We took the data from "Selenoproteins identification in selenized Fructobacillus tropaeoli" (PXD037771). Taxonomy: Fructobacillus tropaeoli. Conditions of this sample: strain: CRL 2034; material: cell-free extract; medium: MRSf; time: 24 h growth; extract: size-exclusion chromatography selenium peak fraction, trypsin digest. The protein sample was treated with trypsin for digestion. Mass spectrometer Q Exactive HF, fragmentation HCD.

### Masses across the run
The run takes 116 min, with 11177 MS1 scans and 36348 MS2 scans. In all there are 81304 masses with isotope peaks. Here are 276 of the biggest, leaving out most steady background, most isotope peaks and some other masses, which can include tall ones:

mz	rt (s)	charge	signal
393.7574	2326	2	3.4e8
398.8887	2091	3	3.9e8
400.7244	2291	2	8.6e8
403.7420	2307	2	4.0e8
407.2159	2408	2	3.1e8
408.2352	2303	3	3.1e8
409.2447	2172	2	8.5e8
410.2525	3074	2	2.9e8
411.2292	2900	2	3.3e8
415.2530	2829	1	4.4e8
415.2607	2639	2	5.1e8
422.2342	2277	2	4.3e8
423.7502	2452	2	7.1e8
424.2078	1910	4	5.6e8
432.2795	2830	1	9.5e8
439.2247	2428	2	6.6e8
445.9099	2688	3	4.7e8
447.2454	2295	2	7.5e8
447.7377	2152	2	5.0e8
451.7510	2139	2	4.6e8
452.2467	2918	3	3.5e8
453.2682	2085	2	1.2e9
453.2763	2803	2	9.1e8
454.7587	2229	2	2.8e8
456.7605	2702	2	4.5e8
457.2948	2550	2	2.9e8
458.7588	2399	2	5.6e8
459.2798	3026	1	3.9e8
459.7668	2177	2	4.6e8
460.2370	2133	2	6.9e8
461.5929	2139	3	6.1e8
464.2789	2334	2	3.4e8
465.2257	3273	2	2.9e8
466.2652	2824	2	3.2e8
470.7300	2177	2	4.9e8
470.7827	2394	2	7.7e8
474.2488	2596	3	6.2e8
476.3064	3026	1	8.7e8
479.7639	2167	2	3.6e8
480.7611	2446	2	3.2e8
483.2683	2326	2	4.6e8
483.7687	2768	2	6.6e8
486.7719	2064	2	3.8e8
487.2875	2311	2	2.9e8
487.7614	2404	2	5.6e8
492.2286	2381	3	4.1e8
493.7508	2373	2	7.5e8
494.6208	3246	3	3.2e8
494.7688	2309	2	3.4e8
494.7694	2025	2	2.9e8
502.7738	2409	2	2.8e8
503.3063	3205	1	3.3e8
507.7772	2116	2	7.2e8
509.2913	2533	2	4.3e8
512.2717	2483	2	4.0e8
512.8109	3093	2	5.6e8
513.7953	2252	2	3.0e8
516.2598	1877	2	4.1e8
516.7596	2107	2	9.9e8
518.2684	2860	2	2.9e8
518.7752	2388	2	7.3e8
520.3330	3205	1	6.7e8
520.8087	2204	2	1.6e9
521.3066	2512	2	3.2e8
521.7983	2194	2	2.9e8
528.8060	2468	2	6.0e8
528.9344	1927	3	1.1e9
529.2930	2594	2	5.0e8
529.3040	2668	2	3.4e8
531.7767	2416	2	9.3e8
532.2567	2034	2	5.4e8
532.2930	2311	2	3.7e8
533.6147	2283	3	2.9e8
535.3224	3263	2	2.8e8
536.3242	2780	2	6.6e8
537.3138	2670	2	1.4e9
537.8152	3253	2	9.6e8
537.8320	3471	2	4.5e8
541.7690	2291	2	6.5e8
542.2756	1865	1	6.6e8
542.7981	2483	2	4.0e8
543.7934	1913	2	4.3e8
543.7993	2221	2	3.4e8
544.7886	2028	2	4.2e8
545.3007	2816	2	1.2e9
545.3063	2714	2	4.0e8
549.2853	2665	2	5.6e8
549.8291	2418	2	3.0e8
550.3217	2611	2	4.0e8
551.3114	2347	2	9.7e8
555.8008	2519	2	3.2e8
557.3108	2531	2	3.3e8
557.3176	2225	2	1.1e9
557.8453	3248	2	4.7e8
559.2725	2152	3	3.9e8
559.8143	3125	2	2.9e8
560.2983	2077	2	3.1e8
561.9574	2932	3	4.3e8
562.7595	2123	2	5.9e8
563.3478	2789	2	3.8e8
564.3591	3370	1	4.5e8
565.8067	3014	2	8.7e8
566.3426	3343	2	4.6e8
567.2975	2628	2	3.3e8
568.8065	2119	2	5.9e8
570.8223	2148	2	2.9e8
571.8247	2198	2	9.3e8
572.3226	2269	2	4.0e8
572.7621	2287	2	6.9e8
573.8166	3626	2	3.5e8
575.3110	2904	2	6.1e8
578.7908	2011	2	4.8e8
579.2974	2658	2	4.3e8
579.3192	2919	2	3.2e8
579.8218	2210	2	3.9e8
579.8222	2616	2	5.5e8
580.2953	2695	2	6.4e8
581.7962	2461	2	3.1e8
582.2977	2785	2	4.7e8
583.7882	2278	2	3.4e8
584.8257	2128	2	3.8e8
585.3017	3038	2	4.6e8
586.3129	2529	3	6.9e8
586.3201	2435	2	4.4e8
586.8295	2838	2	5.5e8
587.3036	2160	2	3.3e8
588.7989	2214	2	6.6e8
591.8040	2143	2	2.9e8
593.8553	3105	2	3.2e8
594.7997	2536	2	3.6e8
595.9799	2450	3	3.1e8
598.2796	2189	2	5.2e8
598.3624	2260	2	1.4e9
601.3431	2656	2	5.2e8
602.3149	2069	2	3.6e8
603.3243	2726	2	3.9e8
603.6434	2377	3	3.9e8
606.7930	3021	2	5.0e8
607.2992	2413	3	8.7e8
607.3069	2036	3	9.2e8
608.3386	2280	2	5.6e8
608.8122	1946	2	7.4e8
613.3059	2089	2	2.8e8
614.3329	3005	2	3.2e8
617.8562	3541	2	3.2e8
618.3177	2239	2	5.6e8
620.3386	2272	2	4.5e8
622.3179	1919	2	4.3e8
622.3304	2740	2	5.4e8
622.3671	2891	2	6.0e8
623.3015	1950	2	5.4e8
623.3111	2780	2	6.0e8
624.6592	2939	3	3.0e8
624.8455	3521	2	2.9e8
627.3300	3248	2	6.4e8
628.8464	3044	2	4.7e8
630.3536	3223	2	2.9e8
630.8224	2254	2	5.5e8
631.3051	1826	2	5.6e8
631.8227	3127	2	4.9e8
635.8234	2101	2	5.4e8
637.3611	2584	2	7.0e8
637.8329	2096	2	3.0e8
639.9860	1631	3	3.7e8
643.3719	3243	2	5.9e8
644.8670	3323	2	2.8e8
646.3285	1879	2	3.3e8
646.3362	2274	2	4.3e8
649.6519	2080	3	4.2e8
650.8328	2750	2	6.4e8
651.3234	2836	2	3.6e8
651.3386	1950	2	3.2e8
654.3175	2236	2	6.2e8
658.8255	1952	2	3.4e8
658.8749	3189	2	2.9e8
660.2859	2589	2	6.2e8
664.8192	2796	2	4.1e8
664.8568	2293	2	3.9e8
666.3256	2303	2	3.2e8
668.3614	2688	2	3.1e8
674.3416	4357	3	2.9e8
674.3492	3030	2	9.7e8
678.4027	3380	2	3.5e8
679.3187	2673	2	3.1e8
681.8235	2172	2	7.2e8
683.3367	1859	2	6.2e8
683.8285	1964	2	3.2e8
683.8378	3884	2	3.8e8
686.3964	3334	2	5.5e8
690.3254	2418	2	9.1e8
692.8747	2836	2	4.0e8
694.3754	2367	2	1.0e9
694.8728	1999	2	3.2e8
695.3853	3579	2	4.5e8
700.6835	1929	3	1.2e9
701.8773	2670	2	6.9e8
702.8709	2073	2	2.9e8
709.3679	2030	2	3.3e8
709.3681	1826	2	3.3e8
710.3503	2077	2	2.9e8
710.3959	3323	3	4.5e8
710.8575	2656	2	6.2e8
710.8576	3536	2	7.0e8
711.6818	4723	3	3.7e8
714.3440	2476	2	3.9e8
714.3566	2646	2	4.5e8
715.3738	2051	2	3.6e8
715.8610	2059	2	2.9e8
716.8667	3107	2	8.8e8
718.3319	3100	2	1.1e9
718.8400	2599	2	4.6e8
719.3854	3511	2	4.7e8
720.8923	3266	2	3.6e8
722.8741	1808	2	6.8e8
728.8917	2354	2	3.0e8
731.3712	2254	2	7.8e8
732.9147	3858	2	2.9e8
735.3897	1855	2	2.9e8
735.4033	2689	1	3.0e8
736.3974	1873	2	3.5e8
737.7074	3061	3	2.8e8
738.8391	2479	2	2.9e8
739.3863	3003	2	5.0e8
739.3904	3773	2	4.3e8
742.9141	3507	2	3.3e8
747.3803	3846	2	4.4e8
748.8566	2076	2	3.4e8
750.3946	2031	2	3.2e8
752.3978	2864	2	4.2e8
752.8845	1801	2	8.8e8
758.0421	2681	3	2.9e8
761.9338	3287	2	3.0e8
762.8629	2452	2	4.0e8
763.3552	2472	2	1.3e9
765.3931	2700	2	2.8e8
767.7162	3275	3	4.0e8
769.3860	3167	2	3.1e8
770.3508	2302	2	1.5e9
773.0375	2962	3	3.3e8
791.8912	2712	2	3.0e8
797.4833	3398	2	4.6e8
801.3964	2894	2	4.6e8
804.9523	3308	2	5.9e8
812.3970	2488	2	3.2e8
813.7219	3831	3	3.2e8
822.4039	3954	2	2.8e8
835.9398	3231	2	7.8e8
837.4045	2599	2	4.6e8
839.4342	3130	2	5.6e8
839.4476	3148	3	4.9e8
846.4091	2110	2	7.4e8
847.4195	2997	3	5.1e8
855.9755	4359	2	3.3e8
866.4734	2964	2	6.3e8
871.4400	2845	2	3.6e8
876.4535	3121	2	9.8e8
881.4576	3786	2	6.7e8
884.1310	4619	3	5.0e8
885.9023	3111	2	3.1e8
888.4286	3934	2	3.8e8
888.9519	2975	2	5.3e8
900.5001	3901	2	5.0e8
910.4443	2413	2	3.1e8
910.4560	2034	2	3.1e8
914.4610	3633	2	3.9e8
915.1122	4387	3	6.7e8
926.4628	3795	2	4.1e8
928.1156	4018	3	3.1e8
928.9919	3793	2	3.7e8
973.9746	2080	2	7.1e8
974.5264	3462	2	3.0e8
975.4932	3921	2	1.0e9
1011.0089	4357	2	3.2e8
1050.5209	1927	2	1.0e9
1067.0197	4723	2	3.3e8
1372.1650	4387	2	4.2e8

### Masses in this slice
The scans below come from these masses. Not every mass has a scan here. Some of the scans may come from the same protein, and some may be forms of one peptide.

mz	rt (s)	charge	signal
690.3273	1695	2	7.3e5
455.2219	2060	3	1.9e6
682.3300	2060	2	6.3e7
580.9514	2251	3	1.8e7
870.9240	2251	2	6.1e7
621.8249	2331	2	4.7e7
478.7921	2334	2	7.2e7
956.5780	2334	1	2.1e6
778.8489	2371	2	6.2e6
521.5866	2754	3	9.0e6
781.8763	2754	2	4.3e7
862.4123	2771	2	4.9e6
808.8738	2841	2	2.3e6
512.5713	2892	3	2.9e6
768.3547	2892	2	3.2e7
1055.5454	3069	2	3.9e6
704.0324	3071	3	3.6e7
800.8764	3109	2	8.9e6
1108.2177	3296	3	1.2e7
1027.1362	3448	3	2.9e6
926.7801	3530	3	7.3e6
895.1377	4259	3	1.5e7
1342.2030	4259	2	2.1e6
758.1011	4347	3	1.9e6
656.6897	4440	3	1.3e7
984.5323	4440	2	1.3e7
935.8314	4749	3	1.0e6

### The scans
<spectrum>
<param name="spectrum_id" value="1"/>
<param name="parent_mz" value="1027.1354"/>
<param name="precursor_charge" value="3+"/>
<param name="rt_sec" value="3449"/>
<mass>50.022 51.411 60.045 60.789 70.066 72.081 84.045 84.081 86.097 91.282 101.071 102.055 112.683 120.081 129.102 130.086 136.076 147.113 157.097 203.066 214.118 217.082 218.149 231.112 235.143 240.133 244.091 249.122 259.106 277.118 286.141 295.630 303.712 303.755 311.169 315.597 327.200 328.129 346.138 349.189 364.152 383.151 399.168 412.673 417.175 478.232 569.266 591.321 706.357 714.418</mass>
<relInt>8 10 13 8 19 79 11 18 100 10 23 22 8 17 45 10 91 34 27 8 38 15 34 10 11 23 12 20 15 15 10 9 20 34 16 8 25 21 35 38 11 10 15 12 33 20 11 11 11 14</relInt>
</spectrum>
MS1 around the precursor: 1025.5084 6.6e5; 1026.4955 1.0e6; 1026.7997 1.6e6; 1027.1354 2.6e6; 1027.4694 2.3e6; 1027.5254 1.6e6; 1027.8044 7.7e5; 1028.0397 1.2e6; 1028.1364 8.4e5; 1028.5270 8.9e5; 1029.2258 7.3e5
Peak assignments: 147.113 y1+ +K; 218.149 y2+ +A; 349.189 y3+ +M; 478.232 y4+ +E; 591.321 y5+ +L; 277.118 b2+ +EF; 364.152 b3+ +S; 129.102 y1-H2O+; 130.086 y1-NH3+; 259.106 b2-H2O+; 346.138 b3-H2O+; 417.175 b4-H2O+; 102.055 a1+; 249.122 a2+; 203.066 int SD; 214.118 int AAA; 217.082 int DT; 240.133 int APA; 244.091 int DQ; 311.169 int APAA; 60.045 Imm-S; 70.066 Imm-P; 72.081 Imm-V; 84.045 Imm-E-H2O; 84.081 Imm-K-NH3; 86.097 Imm-L/I; 101.071 Imm-Q; 120.081 Imm-F; 136.076 Imm-Y
Top hit: EFSAPAAAGEDTIVYSDQSEYAANLEMAK selected as M+1
ID confidence: highly likely, 90%
Competing matches: nothing close

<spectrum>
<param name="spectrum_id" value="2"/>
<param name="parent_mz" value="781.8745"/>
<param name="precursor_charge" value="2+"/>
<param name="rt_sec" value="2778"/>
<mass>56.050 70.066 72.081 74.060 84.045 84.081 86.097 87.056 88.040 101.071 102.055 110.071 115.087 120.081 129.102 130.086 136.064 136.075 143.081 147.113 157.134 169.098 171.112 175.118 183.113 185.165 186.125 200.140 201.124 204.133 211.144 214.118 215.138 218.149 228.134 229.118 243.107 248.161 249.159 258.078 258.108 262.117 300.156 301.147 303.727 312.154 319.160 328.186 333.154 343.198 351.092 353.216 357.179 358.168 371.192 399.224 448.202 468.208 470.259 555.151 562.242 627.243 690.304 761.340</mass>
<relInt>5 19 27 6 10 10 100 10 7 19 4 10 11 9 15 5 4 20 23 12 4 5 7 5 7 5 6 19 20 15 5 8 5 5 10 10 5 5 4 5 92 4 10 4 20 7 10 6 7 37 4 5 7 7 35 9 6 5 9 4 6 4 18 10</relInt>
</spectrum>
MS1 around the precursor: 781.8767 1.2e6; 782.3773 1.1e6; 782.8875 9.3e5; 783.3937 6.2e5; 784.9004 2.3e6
Peak assignments: 147.113 y1+ +K; 204.133 y2+ +G; 319.160 y3+ +D; 448.202 y4+ +E; 562.242 y5+ +N; 690.304 y7+ +GA; 761.340 y8+ +A; 143.081 b2+ +AA; 258.108 b3+ +D; 371.192 b4+ +L; 470.259 b5+ +V; 129.102 y1-H2O+; 130.086 y1-NH3+; 186.125 y2-H2O+; 301.147 y3-H2O+; 115.087 a2+; 343.198 a4+; 201.124 int DL-CO; 214.118 int VN; 229.118 int DL; 243.107 int GAN; 262.117 int NF; 300.156 int ADL; 328.186 int DLV; 333.154 int NFA; 399.224 int ADLV; 72.081 Imm-V; 84.045 Imm-E-H2O; 84.081 Imm-K-NH3; 86.097 Imm-L/I; 87.056 Imm-N; 88.040 Imm-D; 102.055 Imm-E; 120.081 Imm-F
Top hit: AADLVNFAAGANEDGK
ID confidence: almost certain, 99%
Competing matches: nothing close

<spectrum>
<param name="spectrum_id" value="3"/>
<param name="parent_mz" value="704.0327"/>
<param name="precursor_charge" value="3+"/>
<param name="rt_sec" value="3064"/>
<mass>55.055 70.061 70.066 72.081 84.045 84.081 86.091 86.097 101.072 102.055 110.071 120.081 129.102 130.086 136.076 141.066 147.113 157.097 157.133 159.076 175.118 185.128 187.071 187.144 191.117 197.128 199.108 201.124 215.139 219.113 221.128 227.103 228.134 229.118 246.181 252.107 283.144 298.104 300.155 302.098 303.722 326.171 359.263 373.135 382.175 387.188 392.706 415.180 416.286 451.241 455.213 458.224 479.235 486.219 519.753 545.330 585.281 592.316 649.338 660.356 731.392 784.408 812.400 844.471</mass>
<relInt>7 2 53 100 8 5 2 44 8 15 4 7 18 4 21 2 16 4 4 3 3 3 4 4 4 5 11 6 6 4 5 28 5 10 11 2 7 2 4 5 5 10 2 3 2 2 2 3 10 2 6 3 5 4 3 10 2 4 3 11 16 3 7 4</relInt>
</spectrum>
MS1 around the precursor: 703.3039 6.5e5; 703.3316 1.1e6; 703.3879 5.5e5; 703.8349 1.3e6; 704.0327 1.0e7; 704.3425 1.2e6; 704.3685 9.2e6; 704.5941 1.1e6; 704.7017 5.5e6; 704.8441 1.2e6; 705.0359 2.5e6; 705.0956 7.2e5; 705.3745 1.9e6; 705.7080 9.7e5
Peak assignments: 147.113 y1+ +K; 246.181 y2+ +V; 359.263 y3+ +L; 416.286 y4+ +G; 545.330 y5+ +E; 660.356 y6+ +D; 731.392 y7+ +A; 844.471 y8+ +L; 228.134 b2+ +VQ; 479.235 b4+ +NH; 592.316 b5+ +L; 649.338 b6+ +G; 812.400 b7+ +Y; 519.753 b9++ +PE; 129.102 y1-H2O+; 130.086 y1-NH3+; 451.241 a4+; 784.408 a7+; 157.133 int LA-CO; 159.076 int AD-CO; 185.128 int LA; 187.071 int AD; 199.108 int PE-CO; 201.124 int EV-CO; 227.103 int PE; 229.118 int EV; 252.107 int NH; 300.155 int LAD; 302.098 int DEG; 326.171 int PEV; 373.135 int ADEG; 415.180 int DEGL; 455.213 int PEVE; 70.066 Imm-P; 72.081 Imm-V; 84.045 Imm-E-H2O; 84.081 Imm-K-NH3; 86.097 Imm-L/I; 101.072 Imm-Q; 102.055 Imm-E; 110.071 Imm-H; 136.076 Imm-Y
Top hit: VQNHLGYPEVELADEGLVK
ID confidence: almost certain, 99%
Competing matches: nothing close

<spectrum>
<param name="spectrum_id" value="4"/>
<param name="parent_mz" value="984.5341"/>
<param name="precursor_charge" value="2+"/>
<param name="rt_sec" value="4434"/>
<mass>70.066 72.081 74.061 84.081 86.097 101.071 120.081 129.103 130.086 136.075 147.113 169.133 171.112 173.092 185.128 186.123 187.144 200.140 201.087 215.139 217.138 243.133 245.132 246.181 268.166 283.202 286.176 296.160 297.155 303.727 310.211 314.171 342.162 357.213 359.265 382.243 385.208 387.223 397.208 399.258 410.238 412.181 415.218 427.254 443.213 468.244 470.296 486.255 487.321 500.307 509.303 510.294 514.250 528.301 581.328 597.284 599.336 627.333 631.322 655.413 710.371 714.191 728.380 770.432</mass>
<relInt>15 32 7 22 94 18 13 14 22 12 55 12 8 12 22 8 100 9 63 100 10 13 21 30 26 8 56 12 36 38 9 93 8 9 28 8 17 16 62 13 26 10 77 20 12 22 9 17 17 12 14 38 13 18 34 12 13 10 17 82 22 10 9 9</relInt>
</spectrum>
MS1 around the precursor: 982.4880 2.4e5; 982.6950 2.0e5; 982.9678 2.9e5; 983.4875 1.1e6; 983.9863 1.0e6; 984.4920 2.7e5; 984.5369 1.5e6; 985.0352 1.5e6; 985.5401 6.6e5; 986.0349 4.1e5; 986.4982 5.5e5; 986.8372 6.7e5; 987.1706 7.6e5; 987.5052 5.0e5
Peak assignments: 147.113 y1+ +K; 246.181 y2+ +V; 359.265 y3+ +L; 487.321 y4+ +Q; 655.413 y6+ +PA; 770.432 y7+ +D; 215.139 b2+ +TI; 286.176 b3+ +A; 415.218 b4+ +E; 528.301 b5+ +L; 599.336 b6+ +A; 728.380 b7+ +E; 129.103 y1-H2O+; 130.086 y1-NH3+; 470.296 y4-NH3+; 268.166 b3-H2O+; 397.208 b4-H2O+; 510.294 b5-H2O+; 581.328 b6-H2O+; 710.371 b7-H2O+; 74.061 a1+; 187.144 a2+; 387.223 a4+; 500.307 a5+; 173.092 int AE-CO; 185.128 int IA; 201.087 int AE; 243.133 int EL; 296.160 int IAE-H2O; 297.155 int PAQ; 314.171 int IAE; 385.208 int AELA; 410.238 int PAQL; 412.181 int DPAQ; 427.254 int IAEL; 443.213 int ELAE; 70.066 Imm-P; 72.081 Imm-V; 84.081 Imm-K-NH3; 86.097 Imm-L/I; 101.071 Imm-Q
Top hit: TIAELAELLDEDPAQLVK
ID confidence: almost certain, 99%
Competing matches: nothing close

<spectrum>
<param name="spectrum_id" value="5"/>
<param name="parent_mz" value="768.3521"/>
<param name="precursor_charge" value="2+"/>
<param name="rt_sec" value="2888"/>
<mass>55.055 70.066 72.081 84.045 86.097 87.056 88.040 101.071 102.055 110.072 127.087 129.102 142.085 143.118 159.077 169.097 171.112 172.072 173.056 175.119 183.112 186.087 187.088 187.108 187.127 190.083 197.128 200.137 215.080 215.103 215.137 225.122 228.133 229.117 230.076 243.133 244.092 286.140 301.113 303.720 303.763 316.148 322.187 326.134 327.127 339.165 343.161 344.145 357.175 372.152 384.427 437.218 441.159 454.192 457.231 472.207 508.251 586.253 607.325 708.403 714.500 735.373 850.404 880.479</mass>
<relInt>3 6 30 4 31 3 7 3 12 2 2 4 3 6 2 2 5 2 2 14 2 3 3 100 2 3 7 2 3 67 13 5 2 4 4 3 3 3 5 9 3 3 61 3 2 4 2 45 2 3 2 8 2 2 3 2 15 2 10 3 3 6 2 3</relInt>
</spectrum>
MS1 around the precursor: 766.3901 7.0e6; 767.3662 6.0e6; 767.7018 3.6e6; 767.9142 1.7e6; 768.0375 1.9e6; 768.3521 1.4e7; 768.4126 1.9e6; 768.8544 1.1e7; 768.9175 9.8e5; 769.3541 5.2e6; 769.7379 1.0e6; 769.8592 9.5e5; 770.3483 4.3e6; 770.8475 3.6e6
Peak assignments: 175.119 y1+ +R; 322.187 y2+ +F; 437.218 y3+ +D; 508.251 y4+ +A; 607.325 y5+ +V; 735.373 y6+ +Q; 850.404 y7+ +D; 215.103 b2+ +DV; 344.145 b3+ +E; 457.231 b4+ +L; 326.134 b3-H2O+; 88.040 a1+; 187.108 a2+; 316.148 a3+; 143.118 int VA-CO; 171.112 int VA; 215.137 int EL-CO; 225.122 int EL-H2O; 228.133 int LN; 229.117 int VE; 230.076 int ND; 243.133 int EL; 244.092 int DQ; 286.140 int VAD; 339.165 int ELN-H2O; 343.161 int LND; 357.175 int ELN; 472.207 int ELND; 72.081 Imm-V; 84.045 Imm-E-H2O; 86.097 Imm-L/I; 87.056 Imm-N; 101.071 Imm-Q; 102.055 Imm-E
Top hit: DVELNDDQVADFR
ID confidence: almost certain, 99%
Competing matches: nothing close

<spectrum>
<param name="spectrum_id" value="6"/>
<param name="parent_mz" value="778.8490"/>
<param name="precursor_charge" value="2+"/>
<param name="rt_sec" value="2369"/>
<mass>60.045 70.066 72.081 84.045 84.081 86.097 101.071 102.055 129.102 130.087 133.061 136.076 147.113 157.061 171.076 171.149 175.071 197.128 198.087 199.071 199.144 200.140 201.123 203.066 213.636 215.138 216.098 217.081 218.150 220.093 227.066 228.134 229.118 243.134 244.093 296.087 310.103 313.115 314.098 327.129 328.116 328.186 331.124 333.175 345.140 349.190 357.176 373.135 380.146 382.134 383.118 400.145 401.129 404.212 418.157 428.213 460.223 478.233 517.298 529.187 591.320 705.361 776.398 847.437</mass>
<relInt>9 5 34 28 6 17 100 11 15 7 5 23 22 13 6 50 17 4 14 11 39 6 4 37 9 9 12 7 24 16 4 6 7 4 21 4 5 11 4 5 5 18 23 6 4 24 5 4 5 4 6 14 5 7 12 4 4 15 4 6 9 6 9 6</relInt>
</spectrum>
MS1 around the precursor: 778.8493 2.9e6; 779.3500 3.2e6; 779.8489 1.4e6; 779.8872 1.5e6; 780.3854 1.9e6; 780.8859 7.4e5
Peak assignments: 147.113 y1+ +K; 218.150 y2+ +A; 349.190 y3+ +M; 478.233 y4+ +E; 591.320 y5+ +L; 705.361 y6+ +N; 776.398 y7+ +A; 847.437 y8+ +A; 203.066 b2+ +SD; 331.124 b3+ +Q; 418.157 b4+ +S; 129.102 y1-H2O+; 130.087 y1-NH3+; 200.140 y2-H2O+; 201.123 y2-NH3+; 460.223 y4-H2O+; 313.115 b3-H2O+; 314.098 b3-NH3+; 400.145 b4-H2O+; 401.129 b4-NH3+; 529.187 b5-H2O+; 60.045 a1+; 175.071 a2+; 327.129 int QSE-H2O; 345.140 int QSE; 357.176 int NLE; 380.146 int SEY; 428.213 int ANLE; 84.045 Imm-E-H2O; 84.081 Imm-K-NH3; 86.097 Imm-L/I; 101.071 Imm-Q; 102.055 Imm-E; 136.076 Imm-Y
Top hit: SDQSEYAANLEMAK
ID confidence: almost certain, 99%
Competing matches: nothing close

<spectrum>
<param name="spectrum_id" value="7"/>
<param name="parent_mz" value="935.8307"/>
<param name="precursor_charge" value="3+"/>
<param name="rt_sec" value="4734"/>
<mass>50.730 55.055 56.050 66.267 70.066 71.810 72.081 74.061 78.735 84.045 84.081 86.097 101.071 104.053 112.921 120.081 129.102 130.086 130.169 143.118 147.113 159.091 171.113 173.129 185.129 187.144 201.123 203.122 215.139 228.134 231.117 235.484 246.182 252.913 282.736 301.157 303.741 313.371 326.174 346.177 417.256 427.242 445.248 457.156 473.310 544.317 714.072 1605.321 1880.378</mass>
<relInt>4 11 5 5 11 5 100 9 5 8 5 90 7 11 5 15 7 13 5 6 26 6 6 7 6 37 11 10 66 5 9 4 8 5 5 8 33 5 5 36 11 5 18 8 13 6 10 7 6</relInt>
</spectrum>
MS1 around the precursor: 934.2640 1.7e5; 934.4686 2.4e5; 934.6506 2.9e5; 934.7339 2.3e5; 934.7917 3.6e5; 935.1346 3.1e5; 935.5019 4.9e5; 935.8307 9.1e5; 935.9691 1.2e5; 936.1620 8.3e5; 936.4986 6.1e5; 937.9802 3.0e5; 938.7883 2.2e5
Peak assignments: 147.113 y1+ +K; 74.061 y1++; 246.182 y2+ +V; 473.310 y4+ +NL; 215.139 b2+ +TI; 346.177 b3+ +M; 445.248 b4+ +V; 544.317 b5+ +V; 129.102 y1-H2O+; 130.086 y1-NH3+; 427.242 b4-H2O+; 187.144 a2+; 417.256 a4+; 143.118 int VA-CO; 171.113 int VA; 173.129 int VT-CO; 201.123 int VT; 203.122 int MV-CO; 228.134 int NL; 231.117 int MV; 457.156 int PDED; 70.066 Imm-P; 72.081 Imm-V; 84.045 Imm-E-H2O; 84.081 Imm-K-NH3; 86.097 Imm-L/I; 104.053 Imm-M; 120.081 Imm-F
Top hit: TIMVVTPDEDLVAVVTTGDFEVNLVK selected as M+1
ID confidence: highly likely, 90%
Competing matches: nothing close

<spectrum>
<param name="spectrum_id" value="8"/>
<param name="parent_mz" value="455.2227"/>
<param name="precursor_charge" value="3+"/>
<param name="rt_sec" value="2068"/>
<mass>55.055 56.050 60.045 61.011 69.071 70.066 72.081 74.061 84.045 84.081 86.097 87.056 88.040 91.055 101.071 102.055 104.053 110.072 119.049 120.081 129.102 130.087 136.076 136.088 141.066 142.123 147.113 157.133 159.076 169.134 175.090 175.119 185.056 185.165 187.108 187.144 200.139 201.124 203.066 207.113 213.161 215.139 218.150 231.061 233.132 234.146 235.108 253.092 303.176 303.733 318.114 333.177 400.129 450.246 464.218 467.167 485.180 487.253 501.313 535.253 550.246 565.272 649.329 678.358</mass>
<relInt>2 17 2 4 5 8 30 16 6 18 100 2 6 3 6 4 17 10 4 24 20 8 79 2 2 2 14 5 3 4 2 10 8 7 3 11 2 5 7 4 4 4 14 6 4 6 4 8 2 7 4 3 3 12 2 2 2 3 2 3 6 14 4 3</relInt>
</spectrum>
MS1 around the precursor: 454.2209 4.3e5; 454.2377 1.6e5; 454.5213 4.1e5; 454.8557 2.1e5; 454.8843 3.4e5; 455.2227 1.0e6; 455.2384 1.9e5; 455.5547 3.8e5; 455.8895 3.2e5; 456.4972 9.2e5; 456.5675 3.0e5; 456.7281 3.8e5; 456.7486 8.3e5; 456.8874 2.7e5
Peak assignments: 147.113 y1+ +K; 74.061 y1++; 234.146 y2+ +S; 175.090 y3++ +D; 550.246 y6+ +GGS; 213.161 b2+ +VI; 129.102 y1-H2O+; 130.087 y1-NH3+; 185.165 a2+; 60.045 Imm-S; 72.081 Imm-V; 84.081 Imm-K-NH3; 86.097 Imm-L/I; 88.040 Imm-D; 104.053 Imm-M
Top hit: VIVGDAGAMGGSDSK
ID confidence: highly likely, 90%
Competing matches: nothing close

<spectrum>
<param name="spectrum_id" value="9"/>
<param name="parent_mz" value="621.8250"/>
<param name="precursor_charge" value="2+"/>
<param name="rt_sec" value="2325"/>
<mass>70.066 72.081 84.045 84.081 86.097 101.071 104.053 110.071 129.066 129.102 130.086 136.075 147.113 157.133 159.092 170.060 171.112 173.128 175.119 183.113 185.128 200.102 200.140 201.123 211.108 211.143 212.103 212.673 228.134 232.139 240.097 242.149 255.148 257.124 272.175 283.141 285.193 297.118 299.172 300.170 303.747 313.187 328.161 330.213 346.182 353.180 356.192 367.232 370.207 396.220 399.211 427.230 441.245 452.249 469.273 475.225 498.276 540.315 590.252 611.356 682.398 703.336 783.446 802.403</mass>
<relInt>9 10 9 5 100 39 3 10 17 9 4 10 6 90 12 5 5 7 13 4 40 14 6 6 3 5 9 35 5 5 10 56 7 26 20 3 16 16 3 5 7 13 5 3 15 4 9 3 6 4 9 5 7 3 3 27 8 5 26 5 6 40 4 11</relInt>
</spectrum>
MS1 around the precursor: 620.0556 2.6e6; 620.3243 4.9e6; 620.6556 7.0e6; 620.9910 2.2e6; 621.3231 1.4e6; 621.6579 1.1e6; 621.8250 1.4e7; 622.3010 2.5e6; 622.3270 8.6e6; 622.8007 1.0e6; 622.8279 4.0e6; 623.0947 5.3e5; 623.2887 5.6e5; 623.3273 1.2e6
Peak assignments: 175.119 y1+ +R; 232.139 y2+ +G; 346.182 y3+ +N; 475.225 y4+ +E; 590.252 y5+ +D; 703.336 y6+ +L; 802.403 y7+ +V; 185.128 b2+ +AL; 242.149 b3+ +G; 313.187 b4+ +A; 441.245 b5+ +Q; 540.315 b6+ +V; 157.133 a2+; 285.193 a4+; 129.066 int GA; 171.112 int LG; 200.102 int AQ; 200.140 int QV-CO; 228.134 int QV; 257.124 int GAQ; 299.172 int AQV; 356.192 int GAQV; 370.207 int LGAQ; 72.081 Imm-V; 84.045 Imm-E-H2O; 86.097 Imm-L/I; 101.071 Imm-Q
Top hit: ALGAQVLDENGR
ID confidence: almost certain, 99%
Competing matches: nothing close

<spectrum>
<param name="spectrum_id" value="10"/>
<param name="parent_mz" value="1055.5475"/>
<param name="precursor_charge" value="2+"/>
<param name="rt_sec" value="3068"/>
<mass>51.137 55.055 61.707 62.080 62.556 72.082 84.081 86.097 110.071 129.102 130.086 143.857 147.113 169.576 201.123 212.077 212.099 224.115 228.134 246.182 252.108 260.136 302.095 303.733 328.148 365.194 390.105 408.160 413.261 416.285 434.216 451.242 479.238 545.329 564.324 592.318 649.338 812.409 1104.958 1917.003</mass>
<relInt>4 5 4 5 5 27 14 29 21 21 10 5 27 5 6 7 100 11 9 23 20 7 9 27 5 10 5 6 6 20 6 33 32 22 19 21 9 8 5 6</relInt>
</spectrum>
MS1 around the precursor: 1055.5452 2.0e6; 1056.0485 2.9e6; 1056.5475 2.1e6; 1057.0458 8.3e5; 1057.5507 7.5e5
Same neutral mass as scan 3, in a different charge state and at about the same time. Recurring here: that scan's b4+, b5+, b6+, b7+, y1+, y2+, y4+ and y5+.
Peak assignments: 147.113 y1+ +K; 246.182 y2+ +V; 416.285 y4+ +GL; 545.329 y5+ +E; 228.134 b2+ +VQ; 479.238 b4+ +NH; 592.318 b5+ +L; 649.338 b6+ +G; 812.409 b7+ +Y; 129.102 y1-H2O+; 130.086 y1-NH3+; 451.242 a4+; 564.324 a5+; 224.115 int NH-CO; 252.108 int NH; 365.194 int NHL; 72.082 Imm-V; 84.081 Imm-K-NH3; 86.097 Imm-L/I; 110.071 Imm-H
Top hit: VQNHLGYPEVELADEGLVK
ID confidence: almost certain, 98%
Competing matches: nothing close

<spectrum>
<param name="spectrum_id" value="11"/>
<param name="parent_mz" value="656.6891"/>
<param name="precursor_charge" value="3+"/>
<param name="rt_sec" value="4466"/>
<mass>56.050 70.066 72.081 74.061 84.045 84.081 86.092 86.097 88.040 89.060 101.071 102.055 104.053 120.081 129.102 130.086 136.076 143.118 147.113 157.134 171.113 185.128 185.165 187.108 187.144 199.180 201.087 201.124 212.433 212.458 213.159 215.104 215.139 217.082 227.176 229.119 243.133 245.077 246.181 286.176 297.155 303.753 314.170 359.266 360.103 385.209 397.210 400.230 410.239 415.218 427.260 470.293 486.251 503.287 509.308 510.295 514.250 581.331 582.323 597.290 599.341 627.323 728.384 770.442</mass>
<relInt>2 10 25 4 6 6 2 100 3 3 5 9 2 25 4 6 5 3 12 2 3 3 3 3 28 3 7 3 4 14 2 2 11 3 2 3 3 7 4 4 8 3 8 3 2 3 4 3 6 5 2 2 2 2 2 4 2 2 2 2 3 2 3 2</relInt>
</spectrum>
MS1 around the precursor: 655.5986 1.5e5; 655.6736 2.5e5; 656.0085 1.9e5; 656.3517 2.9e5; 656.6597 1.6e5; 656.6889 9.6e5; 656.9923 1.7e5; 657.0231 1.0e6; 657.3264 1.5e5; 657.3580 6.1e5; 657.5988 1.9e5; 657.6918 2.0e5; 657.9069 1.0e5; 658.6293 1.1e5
The same neutral mass as scan 4, at another charge. Shared peaks include scan 4's b3+, b4+, b6+, b7+, y1+, y2+, y3+ and y7+.
Peak assignments: 147.113 y1+ +K; 74.061 y1++; 246.181 y2+ +V; 359.266 y3+ +L; 770.442 y7+; 215.139 b2+ +TI; 286.176 b3+ +A; 415.218 b4+ +E; 599.341 b6+ +LA; 728.384 b7+ +E; 129.102 y1-H2O+; 130.086 y1-NH3+; 470.293 y4-NH3+; 397.210 b4-H2O+; 510.295 b5-H2O+; 581.331 b6-H2O+; 187.144 a2+; 157.134 int IA-CO; 185.128 int IA; 185.165 int LV-CO; 199.180 int LL-CO; 201.087 int AE; 201.124 int LD-CO; 213.159 int LV; 217.082 int DE-CO; 227.176 int LL; 229.119 int LD; 243.133 int EL; 245.077 int DE; 297.155 int PAQ; 314.170 int IAE; 360.103 int DED; 385.209 int AELA; 410.239 int PAQL; 509.308 int PAQLV; 70.066 Imm-P; 72.081 Imm-V; 84.045 Imm-E-H2O; 84.081 Imm-K-NH3; 86.097 Imm-L/I; 88.040 Imm-D; 101.071 Imm-Q; 102.055 Imm-E
Top hit: TIAELAELLDEDPAQLVK
ID confidence: almost certain, 99%
Competing matches: nothing close

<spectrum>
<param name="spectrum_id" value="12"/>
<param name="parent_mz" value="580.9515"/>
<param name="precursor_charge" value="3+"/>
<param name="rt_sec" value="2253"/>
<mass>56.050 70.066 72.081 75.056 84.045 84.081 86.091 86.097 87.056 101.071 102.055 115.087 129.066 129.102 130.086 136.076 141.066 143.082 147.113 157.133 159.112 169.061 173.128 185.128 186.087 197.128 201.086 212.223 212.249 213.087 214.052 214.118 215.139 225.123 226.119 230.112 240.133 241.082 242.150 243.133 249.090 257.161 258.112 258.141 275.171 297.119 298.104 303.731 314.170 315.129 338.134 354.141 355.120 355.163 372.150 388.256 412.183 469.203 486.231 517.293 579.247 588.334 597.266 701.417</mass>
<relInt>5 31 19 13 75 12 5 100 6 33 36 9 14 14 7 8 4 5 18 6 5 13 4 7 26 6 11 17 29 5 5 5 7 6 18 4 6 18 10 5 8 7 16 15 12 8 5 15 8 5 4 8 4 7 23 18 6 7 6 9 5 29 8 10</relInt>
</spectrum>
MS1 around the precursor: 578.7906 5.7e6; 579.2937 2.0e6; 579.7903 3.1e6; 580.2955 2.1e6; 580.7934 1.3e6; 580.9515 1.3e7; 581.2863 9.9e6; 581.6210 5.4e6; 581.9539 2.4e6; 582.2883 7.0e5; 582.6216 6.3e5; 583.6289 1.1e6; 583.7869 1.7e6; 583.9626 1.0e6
Peak assignments: 147.113 y1+ +K; 275.171 y2+ +Q; 388.256 y3+ +L; 517.293 y4+ +E; 588.334 y5+ +A; 701.417 y6+ +L; 258.112 b2+ +QE; 372.150 b3+ +N; 469.203 b4+ +P; 597.266 b5+ +Q; 129.102 y1-H2O+; 130.086 y1-NH3+; 257.161 y2-H2O+; 258.141 y2-NH3+; 241.082 b2-NH3+; 354.141 b3-H2O+; 355.120 b3-NH3+; 579.247 b5-H2O+; 101.071 a1+; 230.112 a2+; 157.133 int LA-CO; 185.128 int LA; 186.087 int GQ; 201.086 int AE; 215.139 int EL-CO; 225.123 int EL-H2O; 226.119 int PQ; 242.150 int LQ; 243.133 int EL; 297.119 int QEG-H2O; 314.170 int ELA; 315.129 int QEG; 355.163 int PQE; 412.183 int PQEG; 70.066 Imm-P; 84.045 Imm-E-H2O; 84.081 Imm-K-NH3; 86.097 Imm-L/I; 87.056 Imm-N; 102.055 Imm-E
Top hit: QENPQEGQELAELQK
ID confidence: almost certain, 99%
Competing matches: nothing close

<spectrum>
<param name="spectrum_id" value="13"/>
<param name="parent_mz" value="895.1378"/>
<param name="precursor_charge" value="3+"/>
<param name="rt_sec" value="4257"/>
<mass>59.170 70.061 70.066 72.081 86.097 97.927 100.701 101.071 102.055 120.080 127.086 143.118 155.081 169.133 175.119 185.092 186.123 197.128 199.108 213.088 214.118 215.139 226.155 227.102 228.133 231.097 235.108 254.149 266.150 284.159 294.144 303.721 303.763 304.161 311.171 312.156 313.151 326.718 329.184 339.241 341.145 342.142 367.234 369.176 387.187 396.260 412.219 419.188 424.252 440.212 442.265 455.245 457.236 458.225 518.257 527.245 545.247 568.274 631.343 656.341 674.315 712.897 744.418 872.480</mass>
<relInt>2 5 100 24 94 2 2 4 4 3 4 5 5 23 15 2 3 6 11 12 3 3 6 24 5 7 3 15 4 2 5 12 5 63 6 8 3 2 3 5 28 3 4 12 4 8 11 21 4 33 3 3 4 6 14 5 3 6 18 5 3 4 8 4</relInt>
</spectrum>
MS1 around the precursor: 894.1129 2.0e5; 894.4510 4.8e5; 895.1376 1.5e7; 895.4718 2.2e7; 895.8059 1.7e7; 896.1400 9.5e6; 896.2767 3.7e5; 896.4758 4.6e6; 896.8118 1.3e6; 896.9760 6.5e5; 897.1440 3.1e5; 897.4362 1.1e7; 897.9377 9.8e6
Peak assignments: 175.119 y1+ +R; 304.161 y2+ +E; 419.188 y3+ +D; 518.257 y4+ +V; 631.343 y5+ +L; 744.418 y6+ +L; 872.480 y7+ +Q; 656.341 y11++; 712.897 y12++ +L; 231.097 b2+ +ET; 387.187 b4+ +VG; 458.225 b5+ +A; 545.247 b6+ +S; 213.088 b2-H2O+; 312.156 b3-H2O+; 369.176 b4-H2O+; 440.212 b5-H2O+; 527.245 b6-H2O+; 674.315 b7-H2O+; 102.055 a1+; 127.086 int GP-CO; 155.081 int GP; 169.133 int PV-CO; 186.123 int NV-CO; 197.128 int PV; 199.108 int PE-CO; 214.118 int NV; 227.102 int PE; 228.133 int VQ; 235.108 int SF; 254.149 int GPV; 311.171 int GPVG; 329.184 int TVGA; 341.145 int PEN; 367.234 int LGPV; 568.274 int PENVQ; 70.066 Imm-P; 72.081 Imm-V; 86.097 Imm-L/I; 101.071 Imm-Q; 120.080 Imm-F
Top hit: ETVGASFGSLGPVGLPENVQLLVDER
ID confidence: almost certain, 99%
Competing matches: nothing close

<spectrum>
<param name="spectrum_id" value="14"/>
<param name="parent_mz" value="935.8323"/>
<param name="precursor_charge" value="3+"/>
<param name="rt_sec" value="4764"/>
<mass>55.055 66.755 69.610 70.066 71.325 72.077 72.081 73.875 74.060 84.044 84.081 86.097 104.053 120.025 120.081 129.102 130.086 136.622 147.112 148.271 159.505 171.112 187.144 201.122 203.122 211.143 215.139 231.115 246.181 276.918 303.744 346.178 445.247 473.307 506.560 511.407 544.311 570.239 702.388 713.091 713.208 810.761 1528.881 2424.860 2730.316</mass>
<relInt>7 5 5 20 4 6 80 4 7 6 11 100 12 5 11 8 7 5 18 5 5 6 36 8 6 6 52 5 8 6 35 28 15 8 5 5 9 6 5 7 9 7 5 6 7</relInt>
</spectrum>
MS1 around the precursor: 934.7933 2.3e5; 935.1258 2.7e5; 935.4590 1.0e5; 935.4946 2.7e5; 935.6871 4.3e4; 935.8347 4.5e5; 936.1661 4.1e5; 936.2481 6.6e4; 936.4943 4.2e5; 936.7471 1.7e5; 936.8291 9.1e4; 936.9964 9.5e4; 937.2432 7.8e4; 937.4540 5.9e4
Peak assignments: 147.112 y1+ +K; 74.060 y1++; 246.181 y2+ +V; 473.307 y4+ +NL; 215.139 b2+ +TI; 346.178 b3+ +M; 445.247 b4+ +V; 544.311 b5+ +V; 129.102 y1-H2O+; 130.086 y1-NH3+; 187.144 a2+; 171.112 int VA; 201.122 int VT; 203.122 int MV-CO; 231.115 int MV; 570.239 int PDEDL; 70.066 Imm-P; 72.081 Imm-V; 84.044 Imm-E-H2O; 84.081 Imm-K-NH3; 86.097 Imm-L/I; 104.053 Imm-M; 120.081 Imm-F
Top hit: TIMVVTPDEDLVAVVTTGDFEVNLVK selected as M+1
ID confidence: highly likely, 85%
Competing matches: nothing close

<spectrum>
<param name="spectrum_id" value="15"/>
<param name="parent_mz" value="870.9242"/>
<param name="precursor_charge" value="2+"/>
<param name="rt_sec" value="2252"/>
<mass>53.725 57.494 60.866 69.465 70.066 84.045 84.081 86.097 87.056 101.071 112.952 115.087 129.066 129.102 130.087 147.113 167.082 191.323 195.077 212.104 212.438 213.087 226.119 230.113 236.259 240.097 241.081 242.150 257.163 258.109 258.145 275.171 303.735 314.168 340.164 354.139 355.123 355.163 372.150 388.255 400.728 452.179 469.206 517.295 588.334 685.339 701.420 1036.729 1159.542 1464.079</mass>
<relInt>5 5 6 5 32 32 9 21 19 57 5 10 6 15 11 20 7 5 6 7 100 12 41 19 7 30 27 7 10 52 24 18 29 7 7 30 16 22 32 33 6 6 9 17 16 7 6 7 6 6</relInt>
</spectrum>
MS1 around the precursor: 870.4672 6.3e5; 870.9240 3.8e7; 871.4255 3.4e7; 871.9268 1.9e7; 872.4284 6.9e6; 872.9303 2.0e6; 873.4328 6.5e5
The same neutral mass as scan 12, at another charge and at about the same time. Recurring here: that scan's b3+, b4+, y1+, y2+, y3+, y4+, y5+ and y6+.
Peak assignments: 147.113 y1+ +K; 275.171 y2+ +Q; 388.255 y3+ +L; 517.295 y4+ +E; 588.334 y5+ +A; 701.420 y6+ +L; 258.109 b2+ +QE; 372.150 b3+ +N; 469.206 b4+ +P; 129.102 y1-H2O+; 130.087 y1-NH3+; 257.163 y2-H2O+; 258.145 y2-NH3+; 240.097 b2-H2O+; 241.081 b2-NH3+; 354.139 b3-H2O+; 355.123 b3-NH3+; 452.179 b4-NH3+; 101.071 a1+; 230.113 a2+; 212.104 int NP; 226.119 int PQ; 242.150 int LQ; 314.168 int ELA; 355.163 int PQE; 70.066 Imm-P; 84.045 Imm-E-H2O; 84.081 Imm-K-NH3; 86.097 Imm-L/I; 87.056 Imm-N
Top hit: QENPQEGQELAELQK
ID confidence: almost certain, 99%
Competing matches: nothing close

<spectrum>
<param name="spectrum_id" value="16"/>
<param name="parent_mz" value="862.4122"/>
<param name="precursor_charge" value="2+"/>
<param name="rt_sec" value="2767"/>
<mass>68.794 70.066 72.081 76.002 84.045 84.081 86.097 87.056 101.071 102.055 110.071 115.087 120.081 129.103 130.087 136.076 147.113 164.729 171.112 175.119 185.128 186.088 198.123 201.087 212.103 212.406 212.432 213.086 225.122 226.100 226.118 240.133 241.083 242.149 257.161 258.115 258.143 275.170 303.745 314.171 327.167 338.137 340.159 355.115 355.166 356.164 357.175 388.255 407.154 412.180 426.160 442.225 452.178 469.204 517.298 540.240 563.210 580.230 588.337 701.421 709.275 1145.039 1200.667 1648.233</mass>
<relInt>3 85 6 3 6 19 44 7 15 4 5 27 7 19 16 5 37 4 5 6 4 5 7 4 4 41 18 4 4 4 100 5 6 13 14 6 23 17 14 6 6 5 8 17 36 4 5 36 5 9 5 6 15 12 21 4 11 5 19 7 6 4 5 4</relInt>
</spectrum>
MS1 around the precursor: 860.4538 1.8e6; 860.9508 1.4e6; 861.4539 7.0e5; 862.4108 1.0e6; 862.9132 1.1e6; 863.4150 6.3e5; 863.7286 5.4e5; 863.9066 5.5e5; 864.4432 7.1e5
Relative to scan 12, the neutral mass is about 17.02 Da lighter. Shared peaks include scan 12's y1+, y2+, y3+, y4+, y5+ and y6+. Shifted by that mass: scan 12's b2+ to 241.083, b4+ to 452.178, b5+ to 580.230.
Peak assignments: 147.113 y1+ +K; 275.170 y2+ +Q; 388.255 y3+ +L; 517.298 y4+ +E; 588.337 y5+ +A; 701.421 y6+ +L; 241.083 b2+ +[-17.0265]-QE; 452.178 b4+ +NP; 580.230 b5+ +Q; 709.275 b6+ +E; 129.103 y1-H2O+; 130.087 y1-NH3+; 257.161 y2-H2O+; 258.143 y2-NH3+; 563.210 b5-NH3+; 84.045 a1+; 213.086 a2+; 185.128 int LA; 186.088 int GQ; 198.123 int PQ-CO; 201.087 int AE; 212.103 int NP; 226.118 int PQ; 242.149 int LQ; 314.171 int ELA; 340.159 int NPQ; 412.180 int PQEG; 469.204 int ENPQ; 540.240 int PQEGQ; 70.066 Imm-P; 84.081 Imm-K-NH3; 86.097 Imm-L/I; 87.056 Imm-N; 101.071 Imm-Q; 102.055 Imm-E
Top hit: [-17.0265]-QENPQEGQELAELQK
ID confidence: highly likely, 95%
Competing matches: nothing close

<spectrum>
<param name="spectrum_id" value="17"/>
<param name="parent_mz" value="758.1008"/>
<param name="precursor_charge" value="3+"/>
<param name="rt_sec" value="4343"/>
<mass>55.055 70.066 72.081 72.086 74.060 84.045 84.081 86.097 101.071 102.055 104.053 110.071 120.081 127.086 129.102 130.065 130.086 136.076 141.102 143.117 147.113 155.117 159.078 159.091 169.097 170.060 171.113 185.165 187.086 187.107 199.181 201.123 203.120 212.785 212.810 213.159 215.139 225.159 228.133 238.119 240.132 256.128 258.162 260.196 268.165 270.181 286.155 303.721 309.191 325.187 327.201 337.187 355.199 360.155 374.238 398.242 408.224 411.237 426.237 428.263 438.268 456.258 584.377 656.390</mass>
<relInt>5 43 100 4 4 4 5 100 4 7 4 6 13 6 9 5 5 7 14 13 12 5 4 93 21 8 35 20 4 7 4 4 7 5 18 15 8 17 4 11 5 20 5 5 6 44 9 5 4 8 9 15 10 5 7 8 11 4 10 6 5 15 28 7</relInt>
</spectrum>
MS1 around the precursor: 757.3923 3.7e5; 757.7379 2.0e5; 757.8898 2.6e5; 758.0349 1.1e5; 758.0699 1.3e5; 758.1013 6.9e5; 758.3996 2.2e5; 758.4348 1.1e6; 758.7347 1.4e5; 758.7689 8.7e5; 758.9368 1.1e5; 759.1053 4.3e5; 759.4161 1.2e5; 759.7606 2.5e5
Peak assignments: 147.113 y1+ +K; 74.060 y1++; 260.196 y2+ +L; 374.238 y3+ +N; 584.377 y5+ +PI; 171.113 b2+ +GL; 270.181 b3+ +V; 456.258 b4+ +W; 129.102 y1-H2O+; 130.086 y1-NH3+; 143.117 a2+; 428.263 a4+; 141.102 int PA-CO; 169.097 int PA; 185.165 int LV-CO; 187.107 int SV; 213.159 int LV; 228.133 int IN; 238.119 int PAS-H2O; 256.128 int PAS; 258.162 int VW-CO; 268.165 int VAP; 286.155 int VW; 325.187 int PIN; 355.199 int PASV; 360.155 int PFD; 426.237 int PASVA; 438.268 int PINL; 70.066 Imm-P; 72.081 Imm-V; 84.081 Imm-K-NH3; 86.097 Imm-L/I; 110.071 Imm-H; 120.081 Imm-F; 159.091 Imm-W
Top hit: GLVWPASVAPFDVHLVPINLK
ID confidence: highly likely, 90%
Competing matches: nothing close

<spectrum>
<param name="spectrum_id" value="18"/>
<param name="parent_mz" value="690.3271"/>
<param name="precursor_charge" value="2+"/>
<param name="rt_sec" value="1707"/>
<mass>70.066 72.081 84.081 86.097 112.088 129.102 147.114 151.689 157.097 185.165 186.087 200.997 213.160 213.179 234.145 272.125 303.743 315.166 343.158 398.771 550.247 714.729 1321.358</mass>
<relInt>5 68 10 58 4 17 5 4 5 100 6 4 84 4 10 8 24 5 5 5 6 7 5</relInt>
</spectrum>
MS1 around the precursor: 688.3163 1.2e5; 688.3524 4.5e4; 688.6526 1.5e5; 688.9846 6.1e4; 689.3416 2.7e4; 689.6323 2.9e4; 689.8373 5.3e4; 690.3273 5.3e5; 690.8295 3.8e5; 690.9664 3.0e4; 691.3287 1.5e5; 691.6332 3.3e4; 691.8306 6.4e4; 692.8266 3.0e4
Relative to scan 8, this peptide measures about 15.99 Da heavier. Shared peaks include scan 8's b2+, y1+, y2+ and y6+.
Peak assignments: 147.114 y1+ +K; 234.145 y2+ +S; 550.247 y6+; 213.160 b2+ +VI; 129.102 y1-H2O+; 185.165 a2+; 157.097 int VG; 272.125 int VGD; 72.081 Imm-V; 84.081 Imm-K-NH3; 86.097 Imm-L/I
Top hit: VIVGDAGAM[+15.9949]GGSDSK
ID confidence: highly likely, 90%
Competing matches: nothing close

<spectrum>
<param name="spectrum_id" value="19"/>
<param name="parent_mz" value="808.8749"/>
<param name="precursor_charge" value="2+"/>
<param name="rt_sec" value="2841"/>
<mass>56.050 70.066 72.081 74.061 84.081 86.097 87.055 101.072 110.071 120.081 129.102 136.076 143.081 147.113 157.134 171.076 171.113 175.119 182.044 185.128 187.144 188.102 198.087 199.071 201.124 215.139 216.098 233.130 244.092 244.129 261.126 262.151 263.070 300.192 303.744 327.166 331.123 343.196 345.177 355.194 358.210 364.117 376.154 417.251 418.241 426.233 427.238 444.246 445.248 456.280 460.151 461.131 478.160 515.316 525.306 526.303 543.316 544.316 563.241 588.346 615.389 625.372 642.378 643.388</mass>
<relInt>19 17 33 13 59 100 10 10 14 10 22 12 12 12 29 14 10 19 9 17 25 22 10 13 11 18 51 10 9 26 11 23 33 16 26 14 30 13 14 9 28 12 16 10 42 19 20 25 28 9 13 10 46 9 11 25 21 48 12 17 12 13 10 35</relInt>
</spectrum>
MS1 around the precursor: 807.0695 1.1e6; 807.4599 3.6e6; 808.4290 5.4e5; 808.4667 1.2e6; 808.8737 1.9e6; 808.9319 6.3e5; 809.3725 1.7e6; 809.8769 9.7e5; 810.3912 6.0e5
Peak assignments: 175.119 y1+ +R; 262.151 y2+ +S; 418.241 y4+ +GV; 588.346 y6+ +GI; 216.098 b2+ +NT; 331.123 b3+ +D; 478.160 b4+ +M[+15.9949]; 198.087 b2-H2O+; 199.071 b2-NH3+; 460.151 b4-H2O+; 461.131 b4-NH3+; 87.055 a1+; 188.102 a2+; 244.129 int GVS; 364.117 int TDM[+15.9949]; 376.154 int DM[+15.9949]I; 72.081 Imm-V; 74.061 Imm-T; 86.097 Imm-L/I; 136.076 Imm-Y
Top hit: NTDM[+15.9949]IMGSYGIGVSR
ID confidence: almost certain, 99%
Competing matches: nothing close

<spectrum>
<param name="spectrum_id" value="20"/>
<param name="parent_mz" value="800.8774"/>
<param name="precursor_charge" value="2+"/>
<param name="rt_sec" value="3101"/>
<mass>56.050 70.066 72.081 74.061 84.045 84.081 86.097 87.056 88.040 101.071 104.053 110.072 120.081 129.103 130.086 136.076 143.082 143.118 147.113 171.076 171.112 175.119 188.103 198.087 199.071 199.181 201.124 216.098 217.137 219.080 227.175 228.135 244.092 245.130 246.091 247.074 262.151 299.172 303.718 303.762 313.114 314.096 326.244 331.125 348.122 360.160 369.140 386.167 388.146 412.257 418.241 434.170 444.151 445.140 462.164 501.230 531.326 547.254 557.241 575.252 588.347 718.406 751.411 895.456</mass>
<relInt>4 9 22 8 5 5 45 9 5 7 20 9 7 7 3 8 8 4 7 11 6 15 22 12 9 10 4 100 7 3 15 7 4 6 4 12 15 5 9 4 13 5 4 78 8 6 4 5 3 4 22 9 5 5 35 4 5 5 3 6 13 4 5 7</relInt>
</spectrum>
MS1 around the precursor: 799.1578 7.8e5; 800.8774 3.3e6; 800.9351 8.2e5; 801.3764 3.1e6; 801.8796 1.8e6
Relative to scan 19, this peptide measures about 16.00 Da lighter. Recurring here: scan 19's b2+, b3+, y1+, y2+, y4+ and y6+. Moved by the same mass: that scan's b4+ to 462.164.
Peak assignments: 175.119 y1+ +R; 262.151 y2+ +S; 418.241 y4+ +GV; 531.326 y5+ +I; 588.347 y6+ +G; 751.411 y7+ +Y; 895.456 y9+ +GS; 216.098 b2+ +NT; 331.125 b3+ +D; 462.164 b4+ +M; 575.252 b5+ +I; 198.087 b2-H2O+; 199.071 b2-NH3+; 313.114 b3-H2O+; 314.096 b3-NH3+; 444.151 b4-H2O+; 445.140 b4-NH3+; 557.241 b5-H2O+; 87.056 a1+; 188.103 a2+; 434.170 a4+; 547.254 a5+; 143.118 int GI-CO; 171.112 int GI; 217.137 int MI-CO; 219.080 int DM-CO; 228.135 int GIG; 245.130 int MI; 247.074 int DM; 348.122 int TDM; 360.160 int DMI; 72.081 Imm-V; 74.061 Imm-T; 86.097 Imm-L/I; 88.040 Imm-D; 104.053 Imm-M; 136.076 Imm-Y
Top hit: NTDMIMGSYGIGVSR
ID confidence: almost certain, 99%
Competing matches: nothing close

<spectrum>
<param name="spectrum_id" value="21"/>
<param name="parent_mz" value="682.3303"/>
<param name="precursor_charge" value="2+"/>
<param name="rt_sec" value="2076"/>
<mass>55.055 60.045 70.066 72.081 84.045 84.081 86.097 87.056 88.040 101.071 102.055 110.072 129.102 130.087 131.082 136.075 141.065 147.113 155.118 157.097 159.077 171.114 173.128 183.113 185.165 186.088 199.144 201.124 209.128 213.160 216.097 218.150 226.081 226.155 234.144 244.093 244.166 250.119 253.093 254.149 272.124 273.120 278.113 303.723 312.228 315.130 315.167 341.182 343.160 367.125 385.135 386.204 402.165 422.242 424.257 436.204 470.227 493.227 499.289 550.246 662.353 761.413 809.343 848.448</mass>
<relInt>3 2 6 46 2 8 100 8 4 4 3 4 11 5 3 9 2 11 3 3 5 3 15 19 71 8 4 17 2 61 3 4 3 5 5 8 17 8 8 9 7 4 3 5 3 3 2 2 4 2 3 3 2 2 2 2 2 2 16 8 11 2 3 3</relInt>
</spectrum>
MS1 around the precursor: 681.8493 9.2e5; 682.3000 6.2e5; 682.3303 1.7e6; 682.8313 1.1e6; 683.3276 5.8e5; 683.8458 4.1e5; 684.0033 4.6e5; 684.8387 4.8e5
Same neutral mass as scan 8, at another charge and at about the same time. Shared peaks include scan 8's b2+, y1+, y2+ and y6+.
Peak assignments: 147.113 y1+ +K; 234.144 y2+ +S; 436.204 y4+ +SD; 493.227 y5+ +G; 550.246 y6+ +G; 809.343 y9+ +GAM; 213.160 b2+ +VI; 312.228 b3+ +V; 129.102 y1-H2O+; 130.087 y1-NH3+; 185.165 a2+; 157.097 int VG; 244.093 int GDA; 272.124 int VGD; 315.130 int DAGA; 343.160 int VGDA; 60.045 Imm-S; 72.081 Imm-V; 84.081 Imm-K-NH3; 86.097 Imm-L/I; 88.040 Imm-D
Top hit: VIVGDAGAMGGSDSK
ID confidence: almost certain, 99%
Competing matches: nothing close

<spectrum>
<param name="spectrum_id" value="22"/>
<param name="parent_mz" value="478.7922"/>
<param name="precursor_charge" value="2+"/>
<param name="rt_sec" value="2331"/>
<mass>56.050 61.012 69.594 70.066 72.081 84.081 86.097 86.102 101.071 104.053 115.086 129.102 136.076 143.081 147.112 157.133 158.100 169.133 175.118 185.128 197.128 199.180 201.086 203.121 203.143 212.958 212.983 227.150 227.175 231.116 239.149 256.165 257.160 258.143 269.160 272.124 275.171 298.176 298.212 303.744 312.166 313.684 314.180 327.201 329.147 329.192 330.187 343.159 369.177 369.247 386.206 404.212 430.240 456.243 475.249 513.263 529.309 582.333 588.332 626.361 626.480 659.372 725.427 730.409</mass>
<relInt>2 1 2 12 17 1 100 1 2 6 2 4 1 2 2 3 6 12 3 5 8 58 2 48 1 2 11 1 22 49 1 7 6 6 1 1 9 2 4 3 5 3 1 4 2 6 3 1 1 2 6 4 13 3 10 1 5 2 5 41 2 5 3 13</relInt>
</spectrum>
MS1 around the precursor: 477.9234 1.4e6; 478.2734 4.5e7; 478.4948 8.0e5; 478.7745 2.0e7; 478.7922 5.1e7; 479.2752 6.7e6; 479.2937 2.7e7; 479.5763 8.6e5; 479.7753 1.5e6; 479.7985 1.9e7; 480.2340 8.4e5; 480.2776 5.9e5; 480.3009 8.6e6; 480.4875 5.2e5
Peak assignments: 147.112 y1+ +K; 275.171 y2+ +Q; 404.212 y3+ +E; 475.249 y4+ +A; 588.332 y5+ +I; 659.372 y6+ +A; 330.187 y6++; 730.409 y7+ +A; 227.175 b2+ +LL; 298.212 b3+ +A; 369.247 b4+ +A; 129.102 y1-H2O+; 257.160 y2-H2O+; 258.143 y2-NH3+; 386.206 y3-H2O+; 199.180 a2+; 115.086 int AA-CO; 143.081 int AA; 157.133 int LA-CO; 185.128 int LA; 201.086 int AE; 256.165 int LAA; 327.201 int AAIA; 329.147 int AEQ; 84.081 Imm-K-NH3; 86.097 Imm-L/I; 101.071 Imm-Q
Top hit: LLAAIAEQK
ID confidence: almost certain, 99%
Competing matches: nothing close
Probable second peptide in the scan: MVVPVTPGR (2+), giving 175.118 y1+; 231.116 b2+; 329.192 y3+; 430.240 y4+; 529.309 y5+; 626.361 y6+; 725.427 y7+

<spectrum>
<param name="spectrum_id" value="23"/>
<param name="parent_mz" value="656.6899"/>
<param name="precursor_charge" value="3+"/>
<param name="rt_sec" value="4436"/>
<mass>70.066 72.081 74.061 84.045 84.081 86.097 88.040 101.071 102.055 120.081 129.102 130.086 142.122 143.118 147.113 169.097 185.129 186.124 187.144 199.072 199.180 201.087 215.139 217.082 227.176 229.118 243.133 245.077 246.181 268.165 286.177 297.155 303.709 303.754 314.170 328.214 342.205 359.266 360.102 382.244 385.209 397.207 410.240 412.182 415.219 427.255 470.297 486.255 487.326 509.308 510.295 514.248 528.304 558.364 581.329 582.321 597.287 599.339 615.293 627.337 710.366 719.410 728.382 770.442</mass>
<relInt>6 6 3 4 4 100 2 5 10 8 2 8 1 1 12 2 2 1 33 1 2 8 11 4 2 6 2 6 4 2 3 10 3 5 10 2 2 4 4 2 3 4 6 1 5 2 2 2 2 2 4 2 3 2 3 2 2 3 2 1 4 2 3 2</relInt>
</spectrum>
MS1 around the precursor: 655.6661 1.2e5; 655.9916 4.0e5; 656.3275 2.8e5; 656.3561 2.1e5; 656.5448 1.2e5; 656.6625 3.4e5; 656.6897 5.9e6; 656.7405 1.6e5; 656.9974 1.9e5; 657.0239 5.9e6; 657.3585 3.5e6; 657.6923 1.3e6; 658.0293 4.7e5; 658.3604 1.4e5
Same precursor as scan 11. Recurring here: that scan's b4+, b6+, b7+, y1+, y1++, y2+, y3+ and y7+.
Peak assignments: 147.113 y1+ +K; 74.061 y1++; 246.181 y2+ +V; 359.266 y3+ +L; 487.326 y4+ +Q; 558.364 y5+ +A; 328.214 y6++ +P; 770.442 y7+ +D; 215.139 b2+ +TI; 286.177 b3+ +A; 415.219 b4+ +E; 528.304 b5+ +L; 599.339 b6+ +A; 728.382 b7+ +E; 129.102 y1-H2O+; 130.086 y1-NH3+; 470.297 y4-NH3+; 268.165 b3-H2O+; 397.207 b4-H2O+; 510.295 b5-H2O+; 581.329 b6-H2O+; 710.366 b7-H2O+; 187.144 a2+; 169.097 int PA; 185.129 int IA; 199.180 int LL-CO; 201.087 int AE; 217.082 int DE-CO; 227.176 int LL; 229.118 int LD; 243.133 int EL; 245.077 int DE; 297.155 int PAQ; 314.170 int IAE; 342.205 int LLD; 360.102 int DED; 385.209 int AELA; 410.240 int PAQL; 412.182 int DPAQ; 427.255 int IAEL; 509.308 int PAQLV; 70.066 Imm-P; 72.081 Imm-V; 84.045 Imm-E-H2O; 84.081 Imm-K-NH3; 86.097 Imm-L/I; 88.040 Imm-D; 101.071 Imm-Q; 102.055 Imm-E
Top hit: TIAELAELLDEDPAQLVK
ID confidence: almost certain, 99%
Competing matches: nothing close

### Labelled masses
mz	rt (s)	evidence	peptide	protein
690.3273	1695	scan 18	VIVGDAGAM[+15.9949]GGSDSK	proS
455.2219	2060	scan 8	VIVGDAGAMGGSDSK	proS
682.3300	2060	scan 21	VIVGDAGAMGGSDSK	proS
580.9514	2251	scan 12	QENPQEGQELAELQK	proS
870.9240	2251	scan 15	QENPQEGQELAELQK	proS
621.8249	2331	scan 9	ALGAQVLDENGR	proS
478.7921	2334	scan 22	LLAAIAEQK	proS
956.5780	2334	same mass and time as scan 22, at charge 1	LLAAIAEQK	proS
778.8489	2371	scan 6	SDQSEYAANLEMAK	proS
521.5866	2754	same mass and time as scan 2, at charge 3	AADLVNFAAGANEDGK	proS
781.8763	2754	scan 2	AADLVNFAAGANEDGK	proS
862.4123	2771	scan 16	[-17.0265]-QENPQEGQELAELQK	proS
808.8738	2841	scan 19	NTDM[+15.9949]IMGSYGIGVSR	proS
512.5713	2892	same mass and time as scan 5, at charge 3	DVELNDDQVADFR	proS
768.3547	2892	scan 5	DVELNDDQVADFR	proS
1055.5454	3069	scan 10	VQNHLGYPEVELADEGLVK	proS
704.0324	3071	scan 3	VQNHLGYPEVELADEGLVK	proS
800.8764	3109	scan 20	NTDMIMGSYGIGVSR	proS
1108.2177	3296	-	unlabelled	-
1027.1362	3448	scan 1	EFSAPAAAGEDTIVYSDQSEYAANLEMAK selected as M+1	proS
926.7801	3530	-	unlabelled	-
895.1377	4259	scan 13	ETVGASFGSLGPVGLPENVQLLVDER	proS
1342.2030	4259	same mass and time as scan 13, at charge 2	ETVGASFGSLGPVGLPENVQLLVDER	proS
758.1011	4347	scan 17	GLVWPASVAPFDVHLVPINLK	proS
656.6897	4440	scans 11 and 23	TIAELAELLDEDPAQLVK	proS
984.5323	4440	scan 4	TIAELAELLDEDPAQLVK	proS
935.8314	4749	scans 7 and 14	TIMVVTPDEDLVAVVTTGDFEVNLVK selected as M+1	proS

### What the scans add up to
- Scans 1, 2, 3, 4, 5, 6, 7, 8, 9, 10, 11, 12, 13, 14, 15, 16, 17, 18, 19, 20, 21, 22 and 23: 14 peptides of Proline--tRNA ligase (proS, A0ABM9MRV8). These scans cover residues 194-237, 243-257, 265-369, 379-391, 427-462 and 467-487 of its 578 residues.